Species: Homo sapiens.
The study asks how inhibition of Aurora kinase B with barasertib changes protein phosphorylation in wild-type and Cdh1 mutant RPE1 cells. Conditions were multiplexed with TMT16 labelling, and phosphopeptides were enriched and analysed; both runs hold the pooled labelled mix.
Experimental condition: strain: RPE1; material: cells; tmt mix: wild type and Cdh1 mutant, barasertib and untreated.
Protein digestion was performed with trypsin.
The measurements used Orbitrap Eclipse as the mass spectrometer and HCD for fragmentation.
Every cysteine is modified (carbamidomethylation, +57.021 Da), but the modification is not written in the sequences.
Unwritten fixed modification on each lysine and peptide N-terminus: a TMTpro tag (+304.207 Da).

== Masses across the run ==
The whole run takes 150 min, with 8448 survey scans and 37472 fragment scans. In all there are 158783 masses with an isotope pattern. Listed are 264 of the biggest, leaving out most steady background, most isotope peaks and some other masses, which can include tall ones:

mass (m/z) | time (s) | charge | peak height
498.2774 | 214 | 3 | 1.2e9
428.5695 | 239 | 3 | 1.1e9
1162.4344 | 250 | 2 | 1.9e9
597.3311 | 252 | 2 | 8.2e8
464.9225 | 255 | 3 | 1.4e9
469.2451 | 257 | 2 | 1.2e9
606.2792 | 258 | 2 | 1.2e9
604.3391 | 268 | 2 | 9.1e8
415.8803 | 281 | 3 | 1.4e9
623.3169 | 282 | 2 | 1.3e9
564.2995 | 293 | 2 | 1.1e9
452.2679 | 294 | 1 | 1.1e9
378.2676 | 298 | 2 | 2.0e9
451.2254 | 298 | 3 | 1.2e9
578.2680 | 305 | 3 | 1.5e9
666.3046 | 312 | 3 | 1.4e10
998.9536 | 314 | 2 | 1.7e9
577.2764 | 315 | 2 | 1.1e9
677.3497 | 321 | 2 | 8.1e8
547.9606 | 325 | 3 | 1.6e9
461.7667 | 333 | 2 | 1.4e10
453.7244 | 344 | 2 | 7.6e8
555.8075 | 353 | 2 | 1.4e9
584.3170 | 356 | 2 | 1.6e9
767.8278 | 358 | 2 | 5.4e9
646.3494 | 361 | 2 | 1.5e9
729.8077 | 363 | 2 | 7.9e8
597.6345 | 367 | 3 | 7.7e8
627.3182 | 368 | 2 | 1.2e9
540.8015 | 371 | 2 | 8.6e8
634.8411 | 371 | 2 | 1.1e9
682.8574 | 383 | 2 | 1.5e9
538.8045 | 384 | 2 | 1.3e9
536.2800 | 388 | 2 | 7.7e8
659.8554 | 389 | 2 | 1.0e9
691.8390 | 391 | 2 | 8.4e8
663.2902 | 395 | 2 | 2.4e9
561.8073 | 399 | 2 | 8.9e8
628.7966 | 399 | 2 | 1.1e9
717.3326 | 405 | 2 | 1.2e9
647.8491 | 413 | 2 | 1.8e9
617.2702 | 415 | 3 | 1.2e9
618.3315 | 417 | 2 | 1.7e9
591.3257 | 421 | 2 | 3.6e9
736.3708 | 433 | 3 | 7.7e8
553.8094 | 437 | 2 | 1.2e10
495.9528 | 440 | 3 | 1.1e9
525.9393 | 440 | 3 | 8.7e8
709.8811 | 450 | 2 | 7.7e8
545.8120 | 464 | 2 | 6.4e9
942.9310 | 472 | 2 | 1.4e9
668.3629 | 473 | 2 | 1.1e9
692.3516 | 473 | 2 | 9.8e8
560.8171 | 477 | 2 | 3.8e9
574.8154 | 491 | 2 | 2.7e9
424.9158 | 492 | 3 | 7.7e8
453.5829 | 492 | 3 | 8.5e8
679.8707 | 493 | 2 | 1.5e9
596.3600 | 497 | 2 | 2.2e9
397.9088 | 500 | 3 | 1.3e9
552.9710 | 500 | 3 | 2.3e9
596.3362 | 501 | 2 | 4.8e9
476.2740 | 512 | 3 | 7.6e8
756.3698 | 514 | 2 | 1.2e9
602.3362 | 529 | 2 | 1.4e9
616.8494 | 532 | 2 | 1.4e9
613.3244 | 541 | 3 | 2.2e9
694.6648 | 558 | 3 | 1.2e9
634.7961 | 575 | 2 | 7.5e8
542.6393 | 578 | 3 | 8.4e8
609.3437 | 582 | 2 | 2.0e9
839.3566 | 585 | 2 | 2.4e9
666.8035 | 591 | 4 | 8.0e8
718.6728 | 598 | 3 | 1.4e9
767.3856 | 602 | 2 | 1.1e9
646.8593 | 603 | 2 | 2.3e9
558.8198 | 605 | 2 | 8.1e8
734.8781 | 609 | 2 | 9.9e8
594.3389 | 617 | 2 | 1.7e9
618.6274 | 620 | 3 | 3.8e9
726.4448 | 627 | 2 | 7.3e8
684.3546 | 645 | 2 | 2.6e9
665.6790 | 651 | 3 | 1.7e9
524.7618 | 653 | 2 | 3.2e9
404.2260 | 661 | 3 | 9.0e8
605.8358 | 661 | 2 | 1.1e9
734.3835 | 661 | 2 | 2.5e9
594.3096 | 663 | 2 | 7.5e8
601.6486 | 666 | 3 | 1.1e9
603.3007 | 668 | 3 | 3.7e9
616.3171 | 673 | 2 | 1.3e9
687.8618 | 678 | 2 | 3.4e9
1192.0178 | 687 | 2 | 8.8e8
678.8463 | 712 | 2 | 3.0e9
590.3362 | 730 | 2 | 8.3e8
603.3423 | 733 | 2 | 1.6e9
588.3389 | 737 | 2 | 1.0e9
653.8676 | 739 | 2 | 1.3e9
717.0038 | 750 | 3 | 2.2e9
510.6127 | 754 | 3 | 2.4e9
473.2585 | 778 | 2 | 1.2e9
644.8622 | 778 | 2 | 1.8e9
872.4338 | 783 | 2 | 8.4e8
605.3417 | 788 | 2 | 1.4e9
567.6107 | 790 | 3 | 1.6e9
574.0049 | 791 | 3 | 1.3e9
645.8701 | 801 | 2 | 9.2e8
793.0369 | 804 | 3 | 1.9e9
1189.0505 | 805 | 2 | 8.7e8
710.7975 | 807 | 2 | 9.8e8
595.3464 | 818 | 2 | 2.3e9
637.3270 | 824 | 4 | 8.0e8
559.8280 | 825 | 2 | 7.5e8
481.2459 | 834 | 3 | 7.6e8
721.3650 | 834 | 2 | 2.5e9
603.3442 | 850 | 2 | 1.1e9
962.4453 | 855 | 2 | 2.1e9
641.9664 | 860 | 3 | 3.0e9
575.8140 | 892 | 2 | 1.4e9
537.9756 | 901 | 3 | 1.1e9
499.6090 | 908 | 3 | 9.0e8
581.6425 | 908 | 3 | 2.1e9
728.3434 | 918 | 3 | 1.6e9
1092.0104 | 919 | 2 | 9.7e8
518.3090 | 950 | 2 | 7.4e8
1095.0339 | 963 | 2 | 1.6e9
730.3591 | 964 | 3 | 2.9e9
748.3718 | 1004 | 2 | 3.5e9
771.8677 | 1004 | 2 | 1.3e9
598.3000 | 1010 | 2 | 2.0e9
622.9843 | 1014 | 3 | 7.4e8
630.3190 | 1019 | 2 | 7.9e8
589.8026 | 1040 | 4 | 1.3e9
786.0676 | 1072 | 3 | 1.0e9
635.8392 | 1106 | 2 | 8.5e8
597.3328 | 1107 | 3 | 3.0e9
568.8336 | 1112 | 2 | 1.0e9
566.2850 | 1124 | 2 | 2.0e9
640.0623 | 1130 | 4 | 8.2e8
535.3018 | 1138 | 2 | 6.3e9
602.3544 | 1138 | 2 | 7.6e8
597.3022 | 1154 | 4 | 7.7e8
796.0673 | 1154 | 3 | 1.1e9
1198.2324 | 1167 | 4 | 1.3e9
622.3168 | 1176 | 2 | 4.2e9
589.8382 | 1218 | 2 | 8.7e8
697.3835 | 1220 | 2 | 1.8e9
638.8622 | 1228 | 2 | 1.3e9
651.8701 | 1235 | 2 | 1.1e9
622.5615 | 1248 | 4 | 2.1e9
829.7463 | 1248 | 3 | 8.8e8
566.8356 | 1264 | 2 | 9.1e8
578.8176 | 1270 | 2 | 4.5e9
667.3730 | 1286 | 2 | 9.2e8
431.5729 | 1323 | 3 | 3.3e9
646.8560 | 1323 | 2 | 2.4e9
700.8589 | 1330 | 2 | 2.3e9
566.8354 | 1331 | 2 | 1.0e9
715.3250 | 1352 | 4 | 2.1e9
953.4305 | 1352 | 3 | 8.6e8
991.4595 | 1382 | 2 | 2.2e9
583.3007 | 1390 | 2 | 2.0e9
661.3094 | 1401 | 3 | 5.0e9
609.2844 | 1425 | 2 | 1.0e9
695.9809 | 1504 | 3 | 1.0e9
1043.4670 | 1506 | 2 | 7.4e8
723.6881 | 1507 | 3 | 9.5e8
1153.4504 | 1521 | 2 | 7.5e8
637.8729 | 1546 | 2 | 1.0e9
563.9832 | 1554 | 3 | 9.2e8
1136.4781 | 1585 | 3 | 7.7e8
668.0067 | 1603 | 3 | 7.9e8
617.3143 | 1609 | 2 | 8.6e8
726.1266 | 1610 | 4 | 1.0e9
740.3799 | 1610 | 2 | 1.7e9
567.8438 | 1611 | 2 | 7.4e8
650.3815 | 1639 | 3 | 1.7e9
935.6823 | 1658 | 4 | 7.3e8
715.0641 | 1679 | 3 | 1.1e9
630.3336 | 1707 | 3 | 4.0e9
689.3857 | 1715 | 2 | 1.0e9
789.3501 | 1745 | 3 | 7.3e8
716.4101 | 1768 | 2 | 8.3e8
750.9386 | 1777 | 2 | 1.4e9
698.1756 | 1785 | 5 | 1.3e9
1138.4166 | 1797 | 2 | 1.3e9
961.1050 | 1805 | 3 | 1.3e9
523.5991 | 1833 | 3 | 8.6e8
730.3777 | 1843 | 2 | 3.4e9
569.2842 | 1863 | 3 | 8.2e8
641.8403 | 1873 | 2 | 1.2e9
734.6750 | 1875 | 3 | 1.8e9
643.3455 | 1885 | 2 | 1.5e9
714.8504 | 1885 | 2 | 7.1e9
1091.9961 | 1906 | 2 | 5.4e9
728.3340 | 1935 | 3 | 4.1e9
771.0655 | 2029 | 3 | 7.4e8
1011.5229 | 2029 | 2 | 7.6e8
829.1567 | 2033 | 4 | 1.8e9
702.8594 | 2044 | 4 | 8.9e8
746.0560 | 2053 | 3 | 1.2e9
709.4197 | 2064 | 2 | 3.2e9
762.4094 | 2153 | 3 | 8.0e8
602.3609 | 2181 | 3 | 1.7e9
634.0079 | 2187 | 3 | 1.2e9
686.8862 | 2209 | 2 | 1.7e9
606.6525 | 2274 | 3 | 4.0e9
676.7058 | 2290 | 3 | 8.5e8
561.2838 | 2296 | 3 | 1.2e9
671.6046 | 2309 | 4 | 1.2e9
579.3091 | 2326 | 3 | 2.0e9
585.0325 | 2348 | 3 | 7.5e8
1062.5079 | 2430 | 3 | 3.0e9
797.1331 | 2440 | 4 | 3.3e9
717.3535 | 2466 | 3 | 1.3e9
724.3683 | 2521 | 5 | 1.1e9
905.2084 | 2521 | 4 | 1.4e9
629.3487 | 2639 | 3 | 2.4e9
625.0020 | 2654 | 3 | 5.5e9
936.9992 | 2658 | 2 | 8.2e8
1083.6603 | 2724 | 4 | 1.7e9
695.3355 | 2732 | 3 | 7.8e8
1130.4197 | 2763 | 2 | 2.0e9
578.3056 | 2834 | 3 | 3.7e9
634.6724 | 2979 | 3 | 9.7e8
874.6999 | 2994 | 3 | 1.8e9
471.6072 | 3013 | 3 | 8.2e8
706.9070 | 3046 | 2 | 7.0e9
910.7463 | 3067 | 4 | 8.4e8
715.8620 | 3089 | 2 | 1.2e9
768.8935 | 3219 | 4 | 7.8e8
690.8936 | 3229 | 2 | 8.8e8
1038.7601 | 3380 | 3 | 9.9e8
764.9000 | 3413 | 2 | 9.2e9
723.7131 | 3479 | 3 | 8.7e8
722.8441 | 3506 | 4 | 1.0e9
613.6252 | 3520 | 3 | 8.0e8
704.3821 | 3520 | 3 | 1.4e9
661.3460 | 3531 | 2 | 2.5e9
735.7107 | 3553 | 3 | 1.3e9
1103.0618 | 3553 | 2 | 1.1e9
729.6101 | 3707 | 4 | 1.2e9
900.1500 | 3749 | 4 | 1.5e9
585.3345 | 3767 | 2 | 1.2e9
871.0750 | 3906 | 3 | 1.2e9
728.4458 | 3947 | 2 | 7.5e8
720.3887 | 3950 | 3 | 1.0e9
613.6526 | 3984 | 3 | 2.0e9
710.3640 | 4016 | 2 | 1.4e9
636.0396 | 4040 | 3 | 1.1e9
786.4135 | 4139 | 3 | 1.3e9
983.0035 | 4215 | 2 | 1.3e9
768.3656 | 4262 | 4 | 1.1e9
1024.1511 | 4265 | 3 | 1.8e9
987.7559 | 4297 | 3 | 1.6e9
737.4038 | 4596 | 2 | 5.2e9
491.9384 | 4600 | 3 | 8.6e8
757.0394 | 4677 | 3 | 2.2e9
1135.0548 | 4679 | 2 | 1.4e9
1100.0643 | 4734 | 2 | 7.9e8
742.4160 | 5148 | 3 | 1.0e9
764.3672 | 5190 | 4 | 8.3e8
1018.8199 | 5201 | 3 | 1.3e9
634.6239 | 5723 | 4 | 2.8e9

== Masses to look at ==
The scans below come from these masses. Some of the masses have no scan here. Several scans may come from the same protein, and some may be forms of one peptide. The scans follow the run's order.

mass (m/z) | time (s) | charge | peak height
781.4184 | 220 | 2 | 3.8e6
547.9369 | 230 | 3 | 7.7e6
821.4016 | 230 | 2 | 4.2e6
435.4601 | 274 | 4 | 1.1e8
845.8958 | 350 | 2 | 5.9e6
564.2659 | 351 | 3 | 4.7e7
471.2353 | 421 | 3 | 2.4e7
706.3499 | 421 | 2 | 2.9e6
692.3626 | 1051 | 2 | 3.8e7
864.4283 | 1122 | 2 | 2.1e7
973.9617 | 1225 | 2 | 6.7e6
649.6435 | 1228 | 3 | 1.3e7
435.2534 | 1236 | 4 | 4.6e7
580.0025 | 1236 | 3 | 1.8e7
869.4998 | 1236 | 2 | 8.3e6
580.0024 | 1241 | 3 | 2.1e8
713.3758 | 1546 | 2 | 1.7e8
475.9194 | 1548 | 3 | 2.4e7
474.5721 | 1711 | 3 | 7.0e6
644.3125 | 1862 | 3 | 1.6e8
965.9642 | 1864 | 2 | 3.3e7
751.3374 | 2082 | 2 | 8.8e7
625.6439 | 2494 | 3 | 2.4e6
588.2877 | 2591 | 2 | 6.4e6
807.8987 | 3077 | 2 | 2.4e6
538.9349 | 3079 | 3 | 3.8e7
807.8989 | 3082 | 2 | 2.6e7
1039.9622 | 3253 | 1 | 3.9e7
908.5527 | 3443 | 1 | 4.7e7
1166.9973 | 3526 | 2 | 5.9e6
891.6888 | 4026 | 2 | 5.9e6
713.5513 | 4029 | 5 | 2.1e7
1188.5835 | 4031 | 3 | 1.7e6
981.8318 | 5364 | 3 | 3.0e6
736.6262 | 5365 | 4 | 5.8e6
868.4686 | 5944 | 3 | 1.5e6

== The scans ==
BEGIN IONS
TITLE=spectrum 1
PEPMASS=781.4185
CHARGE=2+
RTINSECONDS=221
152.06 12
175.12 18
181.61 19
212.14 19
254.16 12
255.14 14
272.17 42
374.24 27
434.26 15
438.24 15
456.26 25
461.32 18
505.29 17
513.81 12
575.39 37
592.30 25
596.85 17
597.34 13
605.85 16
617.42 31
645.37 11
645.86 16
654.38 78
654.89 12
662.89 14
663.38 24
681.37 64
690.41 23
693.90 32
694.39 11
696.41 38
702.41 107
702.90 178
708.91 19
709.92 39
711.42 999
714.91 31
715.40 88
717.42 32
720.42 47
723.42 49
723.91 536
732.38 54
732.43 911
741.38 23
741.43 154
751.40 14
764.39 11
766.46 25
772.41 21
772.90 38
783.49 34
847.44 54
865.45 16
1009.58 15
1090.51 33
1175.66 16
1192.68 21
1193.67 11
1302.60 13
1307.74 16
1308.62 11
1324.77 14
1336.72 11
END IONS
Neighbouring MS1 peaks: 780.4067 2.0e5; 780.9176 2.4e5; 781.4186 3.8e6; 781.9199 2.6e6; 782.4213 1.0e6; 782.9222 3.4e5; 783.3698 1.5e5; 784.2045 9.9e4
Rank 1: RRPS[Phospho]PQPSPR, probability 55%; RRPSPQPS[Phospho]PR, probability 40%
The peaks do not settle the modification site.
Protein: Serine/arginine repetitive matrix protein 2 (SRRM2, Q9UQ35)
Interpreted peaks (first sequence): y1+ (175.12), y2-H2O+ (254.16), y2-NH3+ (255.14), y2+ (272.17), y4-H2O+ (438.24), y4+ (456.26), b1+ (461.32), b8-H3PO4++ (596.85), b2+ (617.42), b9-H3PO4++ (645.37), y6+ (681.37), p-H3PO4++ (732.43), p-H2O++ (772.41), p-NH3++ (772.90), b4-H3PO4+ (783.49), y8-H3PO4+ (847.44), b8-H3PO4+ (1192.68)

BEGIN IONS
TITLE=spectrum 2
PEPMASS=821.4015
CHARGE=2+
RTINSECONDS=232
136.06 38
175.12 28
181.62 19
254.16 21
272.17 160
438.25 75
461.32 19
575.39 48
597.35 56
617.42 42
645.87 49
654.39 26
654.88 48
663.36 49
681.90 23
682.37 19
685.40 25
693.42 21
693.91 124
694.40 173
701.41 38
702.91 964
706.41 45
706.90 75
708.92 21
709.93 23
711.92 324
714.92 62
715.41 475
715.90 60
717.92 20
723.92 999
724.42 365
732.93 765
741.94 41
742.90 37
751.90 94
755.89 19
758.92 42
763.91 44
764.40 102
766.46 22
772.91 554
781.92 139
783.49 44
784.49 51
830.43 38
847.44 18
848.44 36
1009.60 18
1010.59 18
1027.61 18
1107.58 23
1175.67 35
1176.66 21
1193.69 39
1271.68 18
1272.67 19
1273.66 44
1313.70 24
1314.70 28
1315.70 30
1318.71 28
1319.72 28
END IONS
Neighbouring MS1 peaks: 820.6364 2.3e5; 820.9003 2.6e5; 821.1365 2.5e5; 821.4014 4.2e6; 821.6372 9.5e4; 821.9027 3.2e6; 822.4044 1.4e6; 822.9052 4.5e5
Rank 1: RRPS[Phospho]PQPS[Phospho]PR, probability 90%
Protein: Serine/arginine repetitive matrix protein 2 (SRRM2, Q9UQ35)
Interpreted peaks: y1+ (175.12), y2-H2O+ (254.16), y2+ (272.17), y4-H3PO4+ (438.25), b1+ (461.32), b2+ (617.42), y6-H3PO4+ (663.36), b4-H3PO4+ (783.49), b8-H3PO4+ (1272.67)

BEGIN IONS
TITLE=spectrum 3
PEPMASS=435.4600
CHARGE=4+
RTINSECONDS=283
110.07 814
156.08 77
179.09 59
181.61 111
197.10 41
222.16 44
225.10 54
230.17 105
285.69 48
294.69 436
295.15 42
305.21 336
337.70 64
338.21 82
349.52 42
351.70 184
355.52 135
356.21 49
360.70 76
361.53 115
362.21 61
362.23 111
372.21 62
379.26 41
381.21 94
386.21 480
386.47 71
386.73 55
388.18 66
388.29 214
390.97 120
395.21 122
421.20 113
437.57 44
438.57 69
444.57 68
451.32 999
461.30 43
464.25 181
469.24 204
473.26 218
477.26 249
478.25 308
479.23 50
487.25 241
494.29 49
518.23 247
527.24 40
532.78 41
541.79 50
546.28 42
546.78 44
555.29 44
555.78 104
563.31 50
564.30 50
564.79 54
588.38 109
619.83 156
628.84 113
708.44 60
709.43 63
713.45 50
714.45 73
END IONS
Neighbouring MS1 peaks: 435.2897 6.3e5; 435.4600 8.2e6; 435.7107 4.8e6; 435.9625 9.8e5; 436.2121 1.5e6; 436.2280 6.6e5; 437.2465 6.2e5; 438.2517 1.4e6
Rank 1: GDS[Phospho]RS[Phospho]PSHK, probability 60%; GDSRS[Phospho]PS[Phospho]HK, probability 30%; GDS[Phospho]RSPS[Phospho]HK, probability 5%
The peaks do not settle the modification site.
Protein: Serine/arginine repetitive matrix protein 2 (SRRM2, Q9UQ35)
Interpreted peaks (first sequence): H immonium (110.07), y2++ (294.69), intact tag (305.21), y3++ (338.21), b4-H3PO4++ (351.70), b1+ (362.23), y4++ (386.73), y1+ (451.32), b2+ (477.26), b7-H3PO4++ (527.24), b3-H3PO4+ (546.28), y2+ (588.38)

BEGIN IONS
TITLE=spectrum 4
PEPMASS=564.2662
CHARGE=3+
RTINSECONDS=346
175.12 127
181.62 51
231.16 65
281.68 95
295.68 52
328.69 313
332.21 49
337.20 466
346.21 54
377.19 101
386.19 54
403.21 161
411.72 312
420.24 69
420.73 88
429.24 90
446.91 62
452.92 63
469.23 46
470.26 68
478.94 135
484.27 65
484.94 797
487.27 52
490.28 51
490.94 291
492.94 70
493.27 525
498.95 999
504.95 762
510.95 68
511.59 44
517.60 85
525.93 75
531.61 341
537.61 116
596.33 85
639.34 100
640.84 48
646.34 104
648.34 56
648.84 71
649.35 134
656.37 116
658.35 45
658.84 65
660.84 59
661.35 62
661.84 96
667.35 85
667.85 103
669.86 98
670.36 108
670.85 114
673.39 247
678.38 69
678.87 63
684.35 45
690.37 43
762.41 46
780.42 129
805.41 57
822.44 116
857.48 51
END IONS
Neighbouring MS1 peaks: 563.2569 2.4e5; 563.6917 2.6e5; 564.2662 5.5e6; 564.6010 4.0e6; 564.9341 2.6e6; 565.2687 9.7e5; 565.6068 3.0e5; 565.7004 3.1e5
Rank 1: RET[Phospho]PS[Phospho]PRPMR, probability 99%
Protein: Serine/arginine repetitive matrix protein 2 (SRRM2, Q9UQ35)
Interpreted peaks: y1+ (175.12), b1++ (231.16), b2++ (295.68), y5++ (328.69), b3-H3PO4++ (337.20), b3++ (386.19), y3+ (403.21), y7-H3PO4++ (411.72), b5-H3PO4++ (469.23), p-H3PO4+++ (531.61), y5-NH3+ (639.34), y5+ (656.37), b3-H3PO4+ (673.39), y7-H3PO4+ (822.44)

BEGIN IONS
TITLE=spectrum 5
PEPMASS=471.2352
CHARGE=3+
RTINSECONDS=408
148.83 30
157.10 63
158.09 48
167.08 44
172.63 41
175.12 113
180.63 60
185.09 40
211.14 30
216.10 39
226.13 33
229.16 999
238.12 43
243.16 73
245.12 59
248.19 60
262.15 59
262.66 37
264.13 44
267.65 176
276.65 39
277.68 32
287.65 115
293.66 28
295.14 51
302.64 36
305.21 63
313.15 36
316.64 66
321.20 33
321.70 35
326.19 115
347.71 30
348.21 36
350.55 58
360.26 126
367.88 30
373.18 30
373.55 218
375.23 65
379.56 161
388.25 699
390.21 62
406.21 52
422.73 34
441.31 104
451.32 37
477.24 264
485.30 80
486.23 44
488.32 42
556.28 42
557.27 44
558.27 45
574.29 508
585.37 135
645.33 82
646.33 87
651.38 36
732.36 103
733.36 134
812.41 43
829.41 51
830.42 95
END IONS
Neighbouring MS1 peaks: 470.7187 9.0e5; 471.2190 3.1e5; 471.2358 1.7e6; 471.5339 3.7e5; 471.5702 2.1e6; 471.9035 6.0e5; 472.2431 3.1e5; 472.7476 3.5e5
Rank 1: T[Phospho]PPSAPSQSR, probability 99%
Protein: Serine/arginine repetitive matrix protein 2 (SRRM2, Q9UQ35)
Interpreted peaks: y1-NH3+ (158.09), y1+ (175.12), y2-NH3+ (245.12), y2+ (262.15), y5++ (287.65), int PSQ-H2O (295.14), intact tag (305.21), int PSQ (313.15), y3-NH3+ (373.18), y3+ (390.21), y4+ (477.24), b2-H3PO4+ (485.30), b1+ (486.23), y5-H2O+ (556.28), y5-NH3+ (557.27), y5+ (574.29), y6+ (645.33), y7+ (732.36), y8+ (829.41)

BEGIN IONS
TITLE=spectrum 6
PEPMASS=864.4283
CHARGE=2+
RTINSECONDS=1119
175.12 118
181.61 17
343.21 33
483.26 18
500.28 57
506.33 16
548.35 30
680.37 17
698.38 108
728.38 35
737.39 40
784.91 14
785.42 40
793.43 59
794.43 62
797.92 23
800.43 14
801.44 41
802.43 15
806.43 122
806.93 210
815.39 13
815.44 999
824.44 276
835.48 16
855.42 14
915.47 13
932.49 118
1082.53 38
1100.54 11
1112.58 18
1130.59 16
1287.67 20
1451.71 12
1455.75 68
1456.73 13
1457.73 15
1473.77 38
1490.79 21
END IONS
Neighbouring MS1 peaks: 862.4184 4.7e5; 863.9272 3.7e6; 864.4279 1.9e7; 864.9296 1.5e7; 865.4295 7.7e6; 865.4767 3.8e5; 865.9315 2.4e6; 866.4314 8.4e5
Rank 1: SRPSMS[Phospho]PTPLDR, probability 35%; SRPS[Phospho]MSPTPLDR, probability 25%; S[Phospho]RPSMSPTPLDR, probability 25%
The peaks do not settle the modification site.
Protein: Serine/arginine repetitive matrix protein 2 (SRRM2, Q9UQ35)
Interpreted peaks (first sequence): y1+ (175.12), y4-NH3+ (483.26), y4+ (500.28), b2+ (548.35), y6-H2O+ (680.37), y6+ (698.38), b11-H3PO4++ (728.38), p-H3PO4++ (815.44), p-H2O++ (855.42), b6-H3PO4+ (932.49), y10-H3PO4+ (1082.53), b8-H3PO4+ (1130.59), b11-H3PO4+ (1455.75)

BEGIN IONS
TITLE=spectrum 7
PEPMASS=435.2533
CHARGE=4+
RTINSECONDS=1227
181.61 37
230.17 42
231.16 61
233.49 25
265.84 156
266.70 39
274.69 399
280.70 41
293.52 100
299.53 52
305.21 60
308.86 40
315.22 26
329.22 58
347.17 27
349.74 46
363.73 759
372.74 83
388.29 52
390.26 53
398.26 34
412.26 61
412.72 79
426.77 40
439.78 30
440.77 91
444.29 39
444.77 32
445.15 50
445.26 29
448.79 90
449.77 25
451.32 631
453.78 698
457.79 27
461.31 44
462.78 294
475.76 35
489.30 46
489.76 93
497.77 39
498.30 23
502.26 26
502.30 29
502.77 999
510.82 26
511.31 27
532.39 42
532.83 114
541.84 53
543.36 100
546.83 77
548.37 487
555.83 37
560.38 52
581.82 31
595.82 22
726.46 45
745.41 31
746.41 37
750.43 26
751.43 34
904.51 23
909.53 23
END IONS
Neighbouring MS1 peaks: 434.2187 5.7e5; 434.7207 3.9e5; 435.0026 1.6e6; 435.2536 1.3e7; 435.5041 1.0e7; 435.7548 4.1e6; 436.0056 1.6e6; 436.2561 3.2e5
Rank 1: RVPS[Phospho]PTPAPK, probability 98%
Protein: Serine/arginine repetitive matrix protein 2 (SRRM2, Q9UQ35)
Interpreted peaks: b1++ (231.16), y2++ (274.69), b2++ (280.70), intact tag (305.21), b3++ (329.22), b4-H3PO4++ (363.73), b5-H3PO4++ (412.26), b4++ (412.72), y1+ (451.32), b1+ (461.31), b6-H3PO4++ (462.78), b6-H2O++ (502.77), b7-H3PO4++ (511.31), a2+ (532.39), b2-NH3+ (543.36), b8-H3PO4++ (546.83), y2+ (548.37), b2+ (560.38), b8++ (595.82), b4-H3PO4+ (726.46)

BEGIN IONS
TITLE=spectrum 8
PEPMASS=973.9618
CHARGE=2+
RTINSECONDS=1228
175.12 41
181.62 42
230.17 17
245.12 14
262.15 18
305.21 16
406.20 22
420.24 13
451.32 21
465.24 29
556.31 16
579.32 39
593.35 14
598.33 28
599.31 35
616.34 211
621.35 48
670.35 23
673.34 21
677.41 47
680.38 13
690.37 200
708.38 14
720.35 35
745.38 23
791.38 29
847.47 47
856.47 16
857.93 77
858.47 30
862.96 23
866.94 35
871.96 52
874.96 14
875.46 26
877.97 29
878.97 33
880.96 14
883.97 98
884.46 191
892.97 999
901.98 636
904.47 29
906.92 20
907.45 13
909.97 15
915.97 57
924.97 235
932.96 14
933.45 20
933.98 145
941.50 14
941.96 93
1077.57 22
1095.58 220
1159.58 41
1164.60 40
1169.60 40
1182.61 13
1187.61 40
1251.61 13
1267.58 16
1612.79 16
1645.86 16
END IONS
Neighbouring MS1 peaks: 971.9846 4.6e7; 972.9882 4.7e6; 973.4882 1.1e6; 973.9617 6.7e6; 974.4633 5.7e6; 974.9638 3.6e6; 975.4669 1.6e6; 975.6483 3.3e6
Rank 1: CRS[Phospho]PGM[Oxidation]LEPLGSSR, probability 99%
Protein: Serine/arginine repetitive matrix protein 2 (SRRM2, Q9UQ35)
Interpreted peaks: y1+ (175.12), y2-NH3+ (245.12), y2+ (262.15), intact tag (305.21), y4+ (406.20), b1+ (465.24), a2+ (593.35), y6-H2O+ (598.33), y6-NH3+ (599.31), y6+ (616.34), b2+ (621.35), b3-H3PO4+ (690.37), y7+ (745.38), y8+ (858.47), p-H3PO4++ (924.97), y9-CH4SO+ (941.50), p-CH4SO++ (941.96), y11-CH4SO+ (1095.58), y11+ (1159.58), b8-CH4SO+ (1267.58)

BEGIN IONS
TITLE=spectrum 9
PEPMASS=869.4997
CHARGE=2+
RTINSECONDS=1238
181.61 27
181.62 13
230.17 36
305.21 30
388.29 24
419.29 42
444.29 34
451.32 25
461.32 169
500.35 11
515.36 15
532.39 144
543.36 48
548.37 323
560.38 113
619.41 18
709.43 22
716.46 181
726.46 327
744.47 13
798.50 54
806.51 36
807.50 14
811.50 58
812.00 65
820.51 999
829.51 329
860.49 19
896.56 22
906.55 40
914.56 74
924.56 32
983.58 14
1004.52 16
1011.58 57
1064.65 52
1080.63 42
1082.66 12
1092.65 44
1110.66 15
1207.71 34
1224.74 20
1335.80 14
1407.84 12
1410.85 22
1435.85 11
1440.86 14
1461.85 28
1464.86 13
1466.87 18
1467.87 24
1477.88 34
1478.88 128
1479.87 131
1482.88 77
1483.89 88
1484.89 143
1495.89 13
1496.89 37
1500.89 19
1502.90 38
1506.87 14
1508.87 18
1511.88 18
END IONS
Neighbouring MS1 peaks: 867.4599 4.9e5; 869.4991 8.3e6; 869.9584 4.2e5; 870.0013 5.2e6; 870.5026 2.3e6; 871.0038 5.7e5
The same neutral mass as scan 7, at another charge and at about the same time. The peaks in common include that scan's b1+, b2+, y1+ and y2+.
Rank 1: RVPS[Phospho]PTPAPK, probability 90%; RVPSPT[Phospho]PAPK, probability 5%
The peaks do not settle the modification site.
Protein: Serine/arginine repetitive matrix protein 2 (SRRM2, Q9UQ35)
Interpreted peaks (first sequence): intact tag (305.21), y1+ (451.32), b1+ (461.32), a2+ (532.39), b2-NH3+ (543.36), y2+ (548.37), b2+ (560.38), y3+ (619.41), y4+ (716.46), b4-H3PO4+ (726.46), p-H3PO4++ (820.51), p-H2O++ (860.49), y6-H2O+ (896.56), y6+ (914.56), b6-H3PO4+ (924.56), y7-H3PO4+ (983.58), b6-H2O+ (1004.52), y8-H3PO4+ (1080.63), b8-H3PO4+ (1092.65)

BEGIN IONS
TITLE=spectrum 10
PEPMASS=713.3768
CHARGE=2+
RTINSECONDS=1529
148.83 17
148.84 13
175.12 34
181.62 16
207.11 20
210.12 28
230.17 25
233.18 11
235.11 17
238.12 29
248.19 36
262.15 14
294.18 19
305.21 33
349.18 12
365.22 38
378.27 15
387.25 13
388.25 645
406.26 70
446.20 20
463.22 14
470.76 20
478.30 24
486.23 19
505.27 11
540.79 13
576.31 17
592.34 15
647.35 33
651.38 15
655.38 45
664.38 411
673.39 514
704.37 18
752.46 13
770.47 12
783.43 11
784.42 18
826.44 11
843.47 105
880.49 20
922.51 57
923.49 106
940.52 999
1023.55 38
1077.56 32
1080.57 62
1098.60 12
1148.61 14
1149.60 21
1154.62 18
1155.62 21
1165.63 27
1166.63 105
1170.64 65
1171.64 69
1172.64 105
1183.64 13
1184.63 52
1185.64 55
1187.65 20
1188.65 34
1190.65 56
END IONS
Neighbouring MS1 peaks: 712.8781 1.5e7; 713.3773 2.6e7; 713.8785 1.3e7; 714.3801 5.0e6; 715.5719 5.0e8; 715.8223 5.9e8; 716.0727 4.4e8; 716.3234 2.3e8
Rank 1: T[Phospho]PPVALNSSR, probability 99%
Protein: Serine/arginine repetitive matrix protein 2 (SRRM2, Q9UQ35)
Interpreted peaks: y1+ (175.12), y2+ (262.15), int PPV (294.18), intact tag (305.21), y3+ (349.18), int PPVA (365.22), y4-NH3+ (446.20), y4+ (463.22), y9++ (470.76), int PPVAL (478.30), b1+ (486.23), y5+ (576.31), int PPVALN (592.34), y6+ (647.35), p-H3PO4++ (664.38), p-H2O++ (704.37), b5-H3PO4+ (752.46), y8-NH3+ (826.44), y8+ (843.47), y9-H2O+ (922.51), y9-NH3+ (923.49), y9+ (940.52), b7+ (1077.56)

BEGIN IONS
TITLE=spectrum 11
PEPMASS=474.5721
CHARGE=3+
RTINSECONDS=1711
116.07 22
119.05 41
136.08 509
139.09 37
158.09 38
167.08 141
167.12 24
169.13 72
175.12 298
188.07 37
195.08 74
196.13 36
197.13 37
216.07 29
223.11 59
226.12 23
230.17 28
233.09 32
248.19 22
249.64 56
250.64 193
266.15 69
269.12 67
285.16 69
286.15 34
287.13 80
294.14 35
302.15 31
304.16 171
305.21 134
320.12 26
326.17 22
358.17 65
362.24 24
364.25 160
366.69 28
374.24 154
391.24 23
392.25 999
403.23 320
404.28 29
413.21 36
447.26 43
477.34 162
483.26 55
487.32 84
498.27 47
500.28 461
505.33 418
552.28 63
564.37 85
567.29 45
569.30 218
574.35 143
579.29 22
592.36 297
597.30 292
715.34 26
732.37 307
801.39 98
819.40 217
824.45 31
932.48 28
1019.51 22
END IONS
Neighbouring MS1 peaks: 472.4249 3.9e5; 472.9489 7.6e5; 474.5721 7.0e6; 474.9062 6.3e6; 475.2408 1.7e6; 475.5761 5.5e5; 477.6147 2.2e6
Rank 1: SLSYS[Phospho]PVER, probability 99%
Protein: Serine/arginine repetitive matrix protein 2 (SRRM2, Q9UQ35)
Interpreted peaks: Y immonium (136.08), y1-NH3+ (158.09), int PV-CO (169.13), y1+ (175.12), int PV (197.13), y4++ (250.64), y5-H3PO4++ (285.16), y2-H2O+ (286.15), y2-NH3+ (287.13), y2+ (304.16), intact tag (305.21), int PVE (326.17), a1+ (364.25), y6-H3PO4++ (366.69), b1+ (392.25), y3+ (403.23), a2+ (477.34), y4-NH3+ (483.26), b2-H2O+ (487.32), y4+ (500.28), b2+ (505.33), a3+ (564.37), y5-H3PO4+ (569.30), b3-H2O+ (574.35), b3+ (592.36), y6-H3PO4+ (732.37), y7-H3PO4+ (819.40), b5-H3PO4+ (824.45), y8-H3PO4+ (932.48)

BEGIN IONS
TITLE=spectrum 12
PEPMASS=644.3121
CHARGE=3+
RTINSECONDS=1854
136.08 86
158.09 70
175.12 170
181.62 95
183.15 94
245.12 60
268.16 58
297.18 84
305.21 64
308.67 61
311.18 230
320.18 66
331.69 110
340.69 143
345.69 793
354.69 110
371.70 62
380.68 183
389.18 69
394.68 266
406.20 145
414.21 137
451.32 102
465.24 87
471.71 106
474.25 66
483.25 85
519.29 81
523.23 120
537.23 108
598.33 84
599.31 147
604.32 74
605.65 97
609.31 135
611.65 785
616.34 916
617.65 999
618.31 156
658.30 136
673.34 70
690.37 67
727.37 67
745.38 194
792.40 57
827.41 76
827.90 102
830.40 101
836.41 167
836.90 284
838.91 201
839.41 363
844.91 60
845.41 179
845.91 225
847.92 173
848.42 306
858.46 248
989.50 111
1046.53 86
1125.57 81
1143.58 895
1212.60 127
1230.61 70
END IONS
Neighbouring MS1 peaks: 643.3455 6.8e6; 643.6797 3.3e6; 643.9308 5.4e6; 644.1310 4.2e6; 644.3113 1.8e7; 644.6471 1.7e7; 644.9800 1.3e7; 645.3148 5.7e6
Against scan 8, this peptide measures about 15.99 Da lighter. The peaks in common include scan 8's b1+, y1+, y4+, y6+, y7+ and y8+. Shifted by that mass: scan 8's y11+ to 1143.58.
Rank 1: CRS[Phospho]PGMLEPLGSSR, probability 99%
Protein: Serine/arginine repetitive matrix protein 2 (SRRM2, Q9UQ35)
Interpreted peaks: y1-NH3+ (158.09), y1+ (175.12), y2-NH3+ (245.12), int PLG (268.16), intact tag (305.21), y6++ (308.67), b2++ (311.18), b3-H3PO4++ (345.69), y4-NH3+ (389.18), b3++ (394.68), y4+ (406.20), b1+ (465.24), b5++ (471.71), y5+ (519.29), b6++ (537.23), y6-H2O+ (598.33), y6-NH3+ (599.31), b2-NH3+ (604.32), b8-H3PO4++ (609.31), p-H3PO4+++ (611.65), y6+ (616.34), b8++ (658.30), b3-H3PO4+ (690.37), y7-H2O+ (727.37), y7+ (745.38), y8+ (858.46), y9+ (989.50), y10+ (1046.53), y11-H2O+ (1125.57), y11+ (1143.58), y12-H3PO4+ (1212.60)

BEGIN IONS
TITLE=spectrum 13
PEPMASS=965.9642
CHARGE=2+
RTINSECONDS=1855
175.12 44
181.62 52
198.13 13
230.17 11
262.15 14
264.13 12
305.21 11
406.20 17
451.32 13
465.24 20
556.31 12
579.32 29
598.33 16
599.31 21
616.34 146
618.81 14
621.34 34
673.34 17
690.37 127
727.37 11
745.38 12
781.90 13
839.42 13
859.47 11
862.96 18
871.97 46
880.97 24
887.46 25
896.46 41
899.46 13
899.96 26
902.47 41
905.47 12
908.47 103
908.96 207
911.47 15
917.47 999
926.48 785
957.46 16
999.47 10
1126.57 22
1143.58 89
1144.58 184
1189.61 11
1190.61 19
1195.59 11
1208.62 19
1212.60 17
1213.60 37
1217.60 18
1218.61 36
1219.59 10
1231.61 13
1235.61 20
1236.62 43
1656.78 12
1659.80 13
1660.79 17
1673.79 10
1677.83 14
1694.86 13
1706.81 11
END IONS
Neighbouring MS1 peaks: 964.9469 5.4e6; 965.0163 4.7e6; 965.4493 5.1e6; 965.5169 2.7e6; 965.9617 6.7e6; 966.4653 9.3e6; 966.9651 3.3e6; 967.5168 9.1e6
Same neutral mass as scan 12, in a different charge state and at about the same time. The peaks in common include scan 12's b1+, y1+, y4+, y6+, y7+ and y11+.
Rank 1: CRS[Phospho]PGMLEPLGSSR, probability 99%
Protein: Serine/arginine repetitive matrix protein 2 (SRRM2, Q9UQ35)
Interpreted peaks: y1+ (175.12), y2+ (262.15), intact tag (305.21), y4+ (406.20), b1+ (465.24), y6-H2O+ (598.33), y6-NH3+ (599.31), y6+ (616.34), b2+ (621.34), b3-H3PO4+ (690.37), y7-H2O+ (727.37), y7+ (745.38), y11+ (1143.58), y12-H3PO4+ (1212.60), b8-H3PO4+ (1217.60)

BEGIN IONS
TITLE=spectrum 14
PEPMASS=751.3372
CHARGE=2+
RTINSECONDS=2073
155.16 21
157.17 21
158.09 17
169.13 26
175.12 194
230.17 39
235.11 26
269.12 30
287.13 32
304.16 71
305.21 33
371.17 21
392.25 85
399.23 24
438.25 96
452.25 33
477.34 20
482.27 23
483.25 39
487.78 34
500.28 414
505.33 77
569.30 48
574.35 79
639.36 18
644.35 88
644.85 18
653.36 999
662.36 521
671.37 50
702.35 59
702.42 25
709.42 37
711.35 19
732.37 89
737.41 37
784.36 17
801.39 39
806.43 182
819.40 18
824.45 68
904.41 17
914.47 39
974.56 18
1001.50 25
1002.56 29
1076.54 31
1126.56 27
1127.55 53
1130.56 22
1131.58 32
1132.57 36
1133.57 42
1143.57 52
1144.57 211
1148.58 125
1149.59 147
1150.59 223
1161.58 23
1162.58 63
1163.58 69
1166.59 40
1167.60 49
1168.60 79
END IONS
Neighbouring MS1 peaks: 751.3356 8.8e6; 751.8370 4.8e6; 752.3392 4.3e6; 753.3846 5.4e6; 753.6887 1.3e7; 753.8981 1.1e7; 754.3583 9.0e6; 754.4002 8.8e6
Relative to scan 11, this peptide measures about 79.97 Da heavier. Shared peaks include scan 11's b1+, b2+, y1+, y2+ and y4+.
Rank 1: SLS[Phospho]YS[Phospho]PVER, probability 98%
Protein: Serine/arginine repetitive matrix protein 2 (SRRM2, Q9UQ35)
Interpreted peaks: y1-NH3+ (158.09), y1+ (175.12), y2-NH3+ (287.13), y2+ (304.16), intact tag (305.21), b1+ (392.25), a2+ (477.34), y4-H2O+ (482.27), y4-NH3+ (483.25), y4+ (500.28), b2+ (505.33), y5-H3PO4+ (569.30), b3-H3PO4+ (574.35), p-H3PO4++ (702.35), y6-H3PO4+ (732.37), b4-H3PO4+ (737.41), b5-H3PO4+ (904.41)

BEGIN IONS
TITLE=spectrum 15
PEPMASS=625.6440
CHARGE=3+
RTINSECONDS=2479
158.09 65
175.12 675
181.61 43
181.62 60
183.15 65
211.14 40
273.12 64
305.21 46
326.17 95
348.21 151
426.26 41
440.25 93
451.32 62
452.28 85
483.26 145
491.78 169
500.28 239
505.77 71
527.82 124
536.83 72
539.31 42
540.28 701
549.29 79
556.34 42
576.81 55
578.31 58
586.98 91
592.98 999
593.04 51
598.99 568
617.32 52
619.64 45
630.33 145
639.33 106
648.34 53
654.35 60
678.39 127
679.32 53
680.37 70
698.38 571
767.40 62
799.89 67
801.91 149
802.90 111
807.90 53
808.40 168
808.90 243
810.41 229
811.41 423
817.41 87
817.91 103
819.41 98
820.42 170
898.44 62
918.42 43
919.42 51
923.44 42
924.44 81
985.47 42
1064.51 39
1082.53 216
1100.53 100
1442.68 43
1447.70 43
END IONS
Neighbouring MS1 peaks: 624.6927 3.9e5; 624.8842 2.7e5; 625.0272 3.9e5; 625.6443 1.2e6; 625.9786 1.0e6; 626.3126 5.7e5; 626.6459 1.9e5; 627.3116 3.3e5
Rank 1: FSRPSMS[Phospho]PTPLDR, probability 99%
Protein: Serine/arginine repetitive matrix protein 2 (SRRM2, Q9UQ35)
Interpreted peaks: y1-NH3+ (158.09), y1+ (175.12), int PL-CO (183.15), int PL (211.14), y2-NH3+ (273.12), intact tag (305.21), int PLD (326.17), b3++ (348.21), b5++ (440.25), b1+ (452.28), y4-NH3+ (483.26), y4+ (500.28), b6++ (505.77), b2+ (539.31), b7-H3PO4++ (540.28), p-H3PO4+++ (592.98), p-H2O+++ (619.64), b9-H3PO4++ (639.33), b3-NH3+ (678.39), b9-H2O++ (679.32), y6-H2O+ (680.37), y6+ (698.38), y7-H3PO4+ (767.40), b12-H3PO4++ (801.91), y8-H3PO4+ (898.44), y9-H3PO4+ (985.47), y10-H3PO4+ (1082.53)

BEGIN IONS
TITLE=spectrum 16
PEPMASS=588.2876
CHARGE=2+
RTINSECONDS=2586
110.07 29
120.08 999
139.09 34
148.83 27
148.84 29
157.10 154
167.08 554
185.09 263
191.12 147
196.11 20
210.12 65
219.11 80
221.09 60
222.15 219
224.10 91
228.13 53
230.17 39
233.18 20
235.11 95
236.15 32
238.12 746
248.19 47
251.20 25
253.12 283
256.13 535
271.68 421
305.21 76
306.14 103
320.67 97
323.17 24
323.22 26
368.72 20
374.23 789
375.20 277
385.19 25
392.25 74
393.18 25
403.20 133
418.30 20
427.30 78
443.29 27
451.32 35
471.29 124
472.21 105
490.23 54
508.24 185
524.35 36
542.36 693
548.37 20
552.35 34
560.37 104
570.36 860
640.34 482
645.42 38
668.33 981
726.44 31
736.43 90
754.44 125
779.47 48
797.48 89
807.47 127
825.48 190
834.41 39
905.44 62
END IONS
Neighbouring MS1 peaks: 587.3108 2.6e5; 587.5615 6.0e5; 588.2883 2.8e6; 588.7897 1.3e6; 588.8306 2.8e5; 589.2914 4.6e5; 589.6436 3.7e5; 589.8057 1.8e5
Rank 1: S[Phospho]PVPSAFS, probability 99%
Protein: Serine/arginine repetitive matrix protein 2 (SRRM2, Q9UQ35)
Interpreted peaks: F immonium (120.08), int PS-CO (157.10), int PS-H2O (167.08), int PS (185.09), int AF-CO (191.12), int AF (219.11), y2-H2O+ (235.11), int PSA-H2O (238.12), y2+ (253.12), int PSA (256.13), intact tag (305.21), y3-H2O+ (306.14), y4-H2O+ (393.18), int PSAF (403.20), b2-H3PO4+ (471.29), b1+ (472.21), y5-H2O+ (490.23), y5+ (508.24), b3-H3PO4+ (570.36), a3+ (640.34), b3+ (668.33), b5-H3PO4+ (754.44), b6-H3PO4+ (825.48), b5-H2O+ (834.41), b6-H2O+ (905.44)

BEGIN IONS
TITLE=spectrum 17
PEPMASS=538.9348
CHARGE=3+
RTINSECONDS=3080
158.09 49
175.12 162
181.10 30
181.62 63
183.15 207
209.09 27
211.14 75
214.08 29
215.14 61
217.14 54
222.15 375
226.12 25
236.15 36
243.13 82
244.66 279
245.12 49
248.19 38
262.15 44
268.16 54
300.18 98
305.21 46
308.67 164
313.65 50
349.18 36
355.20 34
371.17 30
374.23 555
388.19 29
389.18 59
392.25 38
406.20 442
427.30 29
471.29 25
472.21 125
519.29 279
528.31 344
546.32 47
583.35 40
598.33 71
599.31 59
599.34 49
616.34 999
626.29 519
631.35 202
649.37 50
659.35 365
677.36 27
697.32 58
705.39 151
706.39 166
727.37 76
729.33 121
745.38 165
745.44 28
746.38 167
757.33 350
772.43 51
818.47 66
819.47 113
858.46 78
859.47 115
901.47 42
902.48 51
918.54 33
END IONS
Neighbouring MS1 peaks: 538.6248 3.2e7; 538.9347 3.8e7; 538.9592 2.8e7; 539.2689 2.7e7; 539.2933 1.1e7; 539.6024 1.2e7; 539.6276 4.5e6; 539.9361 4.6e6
Relative to scan 13, this peptide measures about 316.13 Da lighter. Recurring here: that scan's y1+, y2+, y4+, y6+ and y7+.
Rank 1: S[Phospho]PGMLEPLGSSR, probability 99%
Protein: Serine/arginine repetitive matrix protein 2 (SRRM2, Q9UQ35)
Interpreted peaks: y1-NH3+ (158.09), y1+ (175.12), int PL-CO (183.15), int PL (211.14), int LE-CO (215.14), int LE (243.13), y2-NH3+ (245.12), y2+ (262.15), int PLG (268.16), intact tag (305.21), y6++ (308.67), y3+ (349.18), int PLGS (355.20), y4-H2O+ (388.19), y4-NH3+ (389.18), y4+ (406.20), b2-H3PO4+ (471.29), b1+ (472.21), y5+ (519.29), b3-H3PO4+ (528.31), y6-H2O+ (598.33), y6-NH3+ (599.31), y6+ (616.34), b3+ (626.29), b4-H3PO4+ (659.35), y7-H2O+ (727.37), a4+ (729.33), y7+ (745.38), b4+ (757.33), b5-H3PO4+ (772.43), y8+ (858.46), b6-H3PO4+ (901.47)

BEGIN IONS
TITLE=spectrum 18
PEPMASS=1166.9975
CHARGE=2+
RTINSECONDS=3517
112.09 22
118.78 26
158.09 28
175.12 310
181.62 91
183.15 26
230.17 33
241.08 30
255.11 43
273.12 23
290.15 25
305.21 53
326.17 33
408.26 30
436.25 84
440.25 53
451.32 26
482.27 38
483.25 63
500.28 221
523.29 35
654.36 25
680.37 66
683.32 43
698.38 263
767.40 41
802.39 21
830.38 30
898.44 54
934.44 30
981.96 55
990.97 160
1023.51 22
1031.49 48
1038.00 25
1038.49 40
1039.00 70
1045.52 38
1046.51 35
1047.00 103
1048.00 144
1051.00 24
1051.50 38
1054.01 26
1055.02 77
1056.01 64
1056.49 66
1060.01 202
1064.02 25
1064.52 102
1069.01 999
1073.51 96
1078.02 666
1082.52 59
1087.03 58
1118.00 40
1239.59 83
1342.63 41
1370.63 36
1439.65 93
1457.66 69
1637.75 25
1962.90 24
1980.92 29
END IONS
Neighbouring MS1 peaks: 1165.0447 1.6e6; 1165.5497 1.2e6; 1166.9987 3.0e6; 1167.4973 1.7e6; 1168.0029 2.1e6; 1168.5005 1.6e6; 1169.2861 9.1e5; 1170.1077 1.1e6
Compared with scan 15, this peptide measures about 458.07 Da heavier. Shared peaks include that scan's y1+, y4+ and y6+.
Rank 1: MSCFSRPS[Phospho]MS[Phospho]PTPLDR, probability 65%; MSCFSRPS[Phospho]MSPT[Phospho]PLDR, probability 30%
The peaks do not settle the modification site.
Protein: Serine/arginine repetitive matrix protein 2 (SRRM2, Q9UQ35)
Interpreted peaks (first sequence): R-NH3 immonium (112.09), y1-NH3+ (158.09), y1+ (175.12), y2-NH3+ (273.12), y2+ (290.15), intact tag (305.21), int PLD (326.17), a1+ (408.26), b1+ (436.25), y4-H2O+ (482.27), y4-NH3+ (483.25), y4+ (500.28), b2+ (523.29), y6-H2O+ (680.37), b3+ (683.32), y6+ (698.38), y7-H3PO4+ (767.40), a4+ (802.39), b4+ (830.38), y8-H3PO4+ (898.44), a6+ (1045.52), b6-NH3+ (1056.49), b6+ (1073.51), p-H3PO4++ (1118.00), b8-H3PO4+ (1239.59), b9-H3PO4+ (1370.63)

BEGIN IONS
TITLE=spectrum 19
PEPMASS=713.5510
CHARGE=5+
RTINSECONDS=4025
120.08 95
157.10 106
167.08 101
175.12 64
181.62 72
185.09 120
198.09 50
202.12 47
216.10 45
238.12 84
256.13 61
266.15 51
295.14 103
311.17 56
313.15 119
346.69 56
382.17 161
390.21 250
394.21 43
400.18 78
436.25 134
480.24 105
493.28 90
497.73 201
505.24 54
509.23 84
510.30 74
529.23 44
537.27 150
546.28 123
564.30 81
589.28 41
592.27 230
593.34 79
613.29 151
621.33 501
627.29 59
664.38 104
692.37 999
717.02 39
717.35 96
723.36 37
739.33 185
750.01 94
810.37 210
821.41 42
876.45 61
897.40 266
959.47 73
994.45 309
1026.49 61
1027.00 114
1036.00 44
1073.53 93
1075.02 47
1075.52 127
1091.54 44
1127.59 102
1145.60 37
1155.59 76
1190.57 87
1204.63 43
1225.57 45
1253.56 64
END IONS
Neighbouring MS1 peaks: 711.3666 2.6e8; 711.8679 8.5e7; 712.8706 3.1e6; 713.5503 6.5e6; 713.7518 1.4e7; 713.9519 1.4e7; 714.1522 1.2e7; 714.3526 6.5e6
Rank 1: MGQAPSQSLLPPAQDQPRS[Phospho]PVPSAFSDQSR, probability 99%
Protein: Serine/arginine repetitive matrix protein 2 (SRRM2, Q9UQ35)
Interpreted peaks: F immonium (120.08), int PS-CO (157.10), int PS-H2O (167.08), y1+ (175.12), int PS (185.09), int SQ-H2O (198.09), int SQ (216.10), int APS-H2O (238.12), int APS (256.13), int PPA (266.15), int PSQ-H2O (295.14), int PSQ (313.15), y3+ (390.21), int PPAQ (394.21), int PSQS (400.18), b1+ (436.25), b2+ (493.28), y9++ (497.73), y4+ (505.24), int PPAQD (509.23), y5+ (592.27), a3+ (593.34), b3+ (621.33), a4+ (664.38), b4+ (692.37), y6+ (739.33), y7+ (810.37), b6+ (876.45), y8+ (897.40), y9+ (994.45), y19-H3PO4++ (1026.49), y19-H3PO4++ isotope (1027.00), b8-H2O+ (1073.53), y20-H3PO4++ (1075.02), y10-H2O+ (1075.52), b8+ (1091.54), y11+ (1190.57), b9+ (1204.63)

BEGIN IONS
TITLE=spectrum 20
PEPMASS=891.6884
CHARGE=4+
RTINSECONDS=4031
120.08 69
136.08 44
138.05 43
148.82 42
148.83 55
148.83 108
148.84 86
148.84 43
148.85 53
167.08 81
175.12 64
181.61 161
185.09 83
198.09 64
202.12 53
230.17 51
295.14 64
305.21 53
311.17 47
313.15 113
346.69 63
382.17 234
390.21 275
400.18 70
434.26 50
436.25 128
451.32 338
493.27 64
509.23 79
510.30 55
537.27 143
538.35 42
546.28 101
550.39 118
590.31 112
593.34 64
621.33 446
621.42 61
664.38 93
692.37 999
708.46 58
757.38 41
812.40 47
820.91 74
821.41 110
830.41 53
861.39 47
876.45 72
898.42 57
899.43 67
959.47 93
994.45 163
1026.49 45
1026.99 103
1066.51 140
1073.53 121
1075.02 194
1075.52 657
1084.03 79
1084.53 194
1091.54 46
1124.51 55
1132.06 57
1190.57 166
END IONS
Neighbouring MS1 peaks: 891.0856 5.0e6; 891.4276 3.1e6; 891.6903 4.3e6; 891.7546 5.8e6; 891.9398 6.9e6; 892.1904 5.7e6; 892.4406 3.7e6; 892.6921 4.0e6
Same neutral mass as scan 19, at another charge and at about the same time. The peaks in common include that scan's b3+, b4+, b6+, b8+, y1+, y3+, y9+ and y11+.
Rank 1: MGQAPSQSLLPPAQDQPRS[Phospho]PVPSAFSDQSR, probability 90%
Protein: Serine/arginine repetitive matrix protein 2 (SRRM2, Q9UQ35)
Interpreted peaks: F immonium (120.08), int PS-H2O (167.08), y1+ (175.12), int PS (185.09), int PSQ-H2O (295.14), intact tag (305.21), int PSQ (313.15), y3+ (390.21), int PSQS (400.18), b1+ (436.25), b2+ (493.27), int PPAQD (509.23), a3+ (593.34), b3+ (621.33), a4+ (664.38), b4+ (692.37), y15-H3PO4++ (820.91), y15-H3PO4++ isotope (821.41), y15-NH3++ (861.39), b6+ (876.45), y9+ (994.45), y19-H3PO4++ (1026.49), y19-H3PO4++ isotope (1026.99), b8-H2O+ (1073.53), y20-H3PO4++ (1075.02), y10-H2O+ (1075.52), b8+ (1091.54), y11+ (1190.57)

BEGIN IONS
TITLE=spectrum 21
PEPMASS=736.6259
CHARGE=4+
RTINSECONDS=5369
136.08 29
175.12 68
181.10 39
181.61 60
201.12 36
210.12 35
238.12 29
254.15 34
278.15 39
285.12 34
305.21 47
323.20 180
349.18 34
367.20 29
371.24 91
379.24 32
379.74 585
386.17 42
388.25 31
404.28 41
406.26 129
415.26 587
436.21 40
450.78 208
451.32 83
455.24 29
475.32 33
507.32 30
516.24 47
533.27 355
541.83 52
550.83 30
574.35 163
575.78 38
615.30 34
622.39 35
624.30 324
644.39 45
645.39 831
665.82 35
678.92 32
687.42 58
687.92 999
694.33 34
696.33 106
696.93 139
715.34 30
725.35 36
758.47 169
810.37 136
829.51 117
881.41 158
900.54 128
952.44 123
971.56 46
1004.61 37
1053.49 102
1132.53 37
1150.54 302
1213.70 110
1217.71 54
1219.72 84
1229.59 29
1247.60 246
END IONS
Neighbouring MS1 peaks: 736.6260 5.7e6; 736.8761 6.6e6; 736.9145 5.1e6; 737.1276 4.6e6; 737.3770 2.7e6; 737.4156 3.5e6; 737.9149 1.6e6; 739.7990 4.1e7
Rank 1: TPAALAALSLTGSGT[Phospho]PPTAANYPSSSR, probability 90%
Protein: Serine/arginine repetitive matrix protein 2 (SRRM2, Q9UQ35)
Interpreted peaks: Y immonium (136.08), y1+ (175.12), int LS (201.12), intact tag (305.21), y3+ (349.18), int PPTA (367.20), b1+ (406.26), y4+ (436.21), a2+ (475.32), y5-NH3+ (516.24), y5+ (533.27), b3+ (574.35), y11++ (575.78), y12-H2O++ (615.30), y12++ (624.30), b4+ (645.39), y13-H3PO4++ (665.82), y14-H3PO4++ (694.33), y6+ (696.33), b5+ (758.47), y7+ (810.37), b6+ (829.51), y8+ (881.41), b7+ (900.54), y9+ (952.44), y10+ (1053.49), y11-H2O+ (1132.53), y11+ (1150.54), y12-H2O+ (1229.59), y12+ (1247.60)

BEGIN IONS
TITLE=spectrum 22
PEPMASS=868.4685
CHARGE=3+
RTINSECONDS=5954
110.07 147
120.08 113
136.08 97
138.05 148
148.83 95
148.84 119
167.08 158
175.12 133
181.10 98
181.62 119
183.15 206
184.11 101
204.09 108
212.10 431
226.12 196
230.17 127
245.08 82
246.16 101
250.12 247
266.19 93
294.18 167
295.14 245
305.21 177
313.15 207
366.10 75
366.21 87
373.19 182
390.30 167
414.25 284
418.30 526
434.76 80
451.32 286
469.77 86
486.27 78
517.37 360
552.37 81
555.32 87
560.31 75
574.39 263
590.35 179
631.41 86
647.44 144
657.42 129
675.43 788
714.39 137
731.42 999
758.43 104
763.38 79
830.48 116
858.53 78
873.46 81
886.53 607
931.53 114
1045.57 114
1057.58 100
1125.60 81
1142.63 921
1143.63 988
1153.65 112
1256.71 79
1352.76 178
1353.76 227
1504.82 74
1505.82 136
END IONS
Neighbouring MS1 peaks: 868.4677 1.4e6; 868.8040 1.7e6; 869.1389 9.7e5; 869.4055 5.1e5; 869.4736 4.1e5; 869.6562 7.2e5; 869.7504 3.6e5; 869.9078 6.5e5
Rank 1: LVGTPNPST[Phospho]PLPNTVPQFIAR, probability 75%; LVGTPNPS[Phospho]TPLPNTVPQFIAR, probability 25%
The peaks do not settle the modification site.
Protein: RNA-binding protein with multiple splicing (RBPMS, Q93062)
Interpreted peaks (first sequence): F immonium (120.08), y1+ (175.12), int PN-CO (184.11), int PN (212.10), int PQ (226.12), y2+ (246.16), int TPN-H2O (295.14), intact tag (305.21), int TPN (313.15), int PST[Phospho] (366.10), y6++ (366.21), int PQF (373.19), a1+ (390.30), b1+ (418.30), int PQFI (486.27), b2+ (517.37), b3+ (574.39), a4+ (647.44), b4-H2O+ (657.42), b4+ (675.43), y6-NH3+ (714.39), y6+ (731.42), y7+ (830.48), a6+ (858.53), b6+ (886.53), y8+ (931.53), y9+ (1045.57), y10-NH3+ (1125.60), y10+ (1142.63), y10+ isotope (1143.63), b9-H3PO4+ (1153.65), y12+ (1352.76), y12+ isotope (1353.76)

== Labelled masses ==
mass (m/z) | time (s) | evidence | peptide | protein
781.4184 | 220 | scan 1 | RRPS[Phospho]PQPSPR (site uncertain) | SRRM2
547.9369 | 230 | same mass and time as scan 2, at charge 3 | RRPS[Phospho]PQPS[Phospho]PR | SRRM2
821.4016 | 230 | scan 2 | RRPS[Phospho]PQPS[Phospho]PR | SRRM2
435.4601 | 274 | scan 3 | GDS[Phospho]RS[Phospho]PSHK (site uncertain) | SRRM2
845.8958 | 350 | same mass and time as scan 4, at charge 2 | RET[Phospho]PS[Phospho]PRPMR | SRRM2
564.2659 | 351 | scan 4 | RET[Phospho]PS[Phospho]PRPMR | SRRM2
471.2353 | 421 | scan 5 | T[Phospho]PPSAPSQSR | SRRM2
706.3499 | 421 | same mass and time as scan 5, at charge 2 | T[Phospho]PPSAPSQSR | SRRM2
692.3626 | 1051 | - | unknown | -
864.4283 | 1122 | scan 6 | SRPSMS[Phospho]PTPLDR (site uncertain) | SRRM2
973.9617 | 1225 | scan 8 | CRS[Phospho]PGM[Oxidation]LEPLGSSR | SRRM2
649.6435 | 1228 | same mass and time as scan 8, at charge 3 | CRS[Phospho]PGM[Oxidation]LEPLGSSR | SRRM2
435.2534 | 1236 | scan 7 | RVPS[Phospho]PTPAPK | SRRM2
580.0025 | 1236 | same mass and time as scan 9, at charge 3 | RVPS[Phospho]PTPAPK (site uncertain) | SRRM2
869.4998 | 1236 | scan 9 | RVPS[Phospho]PTPAPK (site uncertain) | SRRM2
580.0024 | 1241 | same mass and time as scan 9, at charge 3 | RVPS[Phospho]PTPAPK (site uncertain) | SRRM2
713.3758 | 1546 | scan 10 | T[Phospho]PPVALNSSR | SRRM2
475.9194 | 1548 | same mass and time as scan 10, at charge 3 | T[Phospho]PPVALNSSR | SRRM2
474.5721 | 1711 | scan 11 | SLSYS[Phospho]PVER | SRRM2
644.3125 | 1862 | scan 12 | CRS[Phospho]PGMLEPLGSSR | SRRM2
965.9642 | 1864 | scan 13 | CRS[Phospho]PGMLEPLGSSR | SRRM2
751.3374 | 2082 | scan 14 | SLS[Phospho]YS[Phospho]PVER | SRRM2
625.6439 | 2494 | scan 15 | FSRPSMS[Phospho]PTPLDR | SRRM2
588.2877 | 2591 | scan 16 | S[Phospho]PVPSAFS | SRRM2
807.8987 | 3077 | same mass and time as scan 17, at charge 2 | S[Phospho]PGMLEPLGSSR | SRRM2
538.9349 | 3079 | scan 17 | S[Phospho]PGMLEPLGSSR | SRRM2
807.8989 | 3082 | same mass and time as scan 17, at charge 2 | S[Phospho]PGMLEPLGSSR | SRRM2
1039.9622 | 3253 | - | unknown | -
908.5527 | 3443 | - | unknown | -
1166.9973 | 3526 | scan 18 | MSCFSRPS[Phospho]MS[Phospho]PTPLDR (site uncertain) | SRRM2
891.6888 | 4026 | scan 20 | MGQAPSQSLLPPAQDQPRS[Phospho]PVPSAFSDQSR | SRRM2
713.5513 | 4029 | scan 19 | MGQAPSQSLLPPAQDQPRS[Phospho]PVPSAFSDQSR | SRRM2
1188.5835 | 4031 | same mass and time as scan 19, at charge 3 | MGQAPSQSLLPPAQDQPRS[Phospho]PVPSAFSDQSR | SRRM2
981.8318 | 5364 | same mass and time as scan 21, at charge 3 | TPAALAALSLTGSGT[Phospho]PPTAANYPSSSR | SRRM2
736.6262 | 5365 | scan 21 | TPAALAALSLTGSGT[Phospho]PPTAANYPSSSR | SRRM2
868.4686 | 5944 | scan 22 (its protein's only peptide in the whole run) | LVGTPNPST[Phospho]PLPNTVPQFIAR (site uncertain) | RBPMS (rests on one peptide)

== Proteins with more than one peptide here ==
- Scans 1, 2, 3, 4, 5, 6, 7, 8, 9, 10, 11, 12, 13, 14, 15, 16, 17, 18, 19, 20 and 21: 15 peptides of Serine/arginine repetitive matrix protein 2 (SRRM2, Q9UQ35). These scans cover residues 2104-2143, 2302-2328, 2409-2418, 2431-2460, 2578-2587, 2690-2708, 2725-2733 and 2736-2745 of its 2752 residues.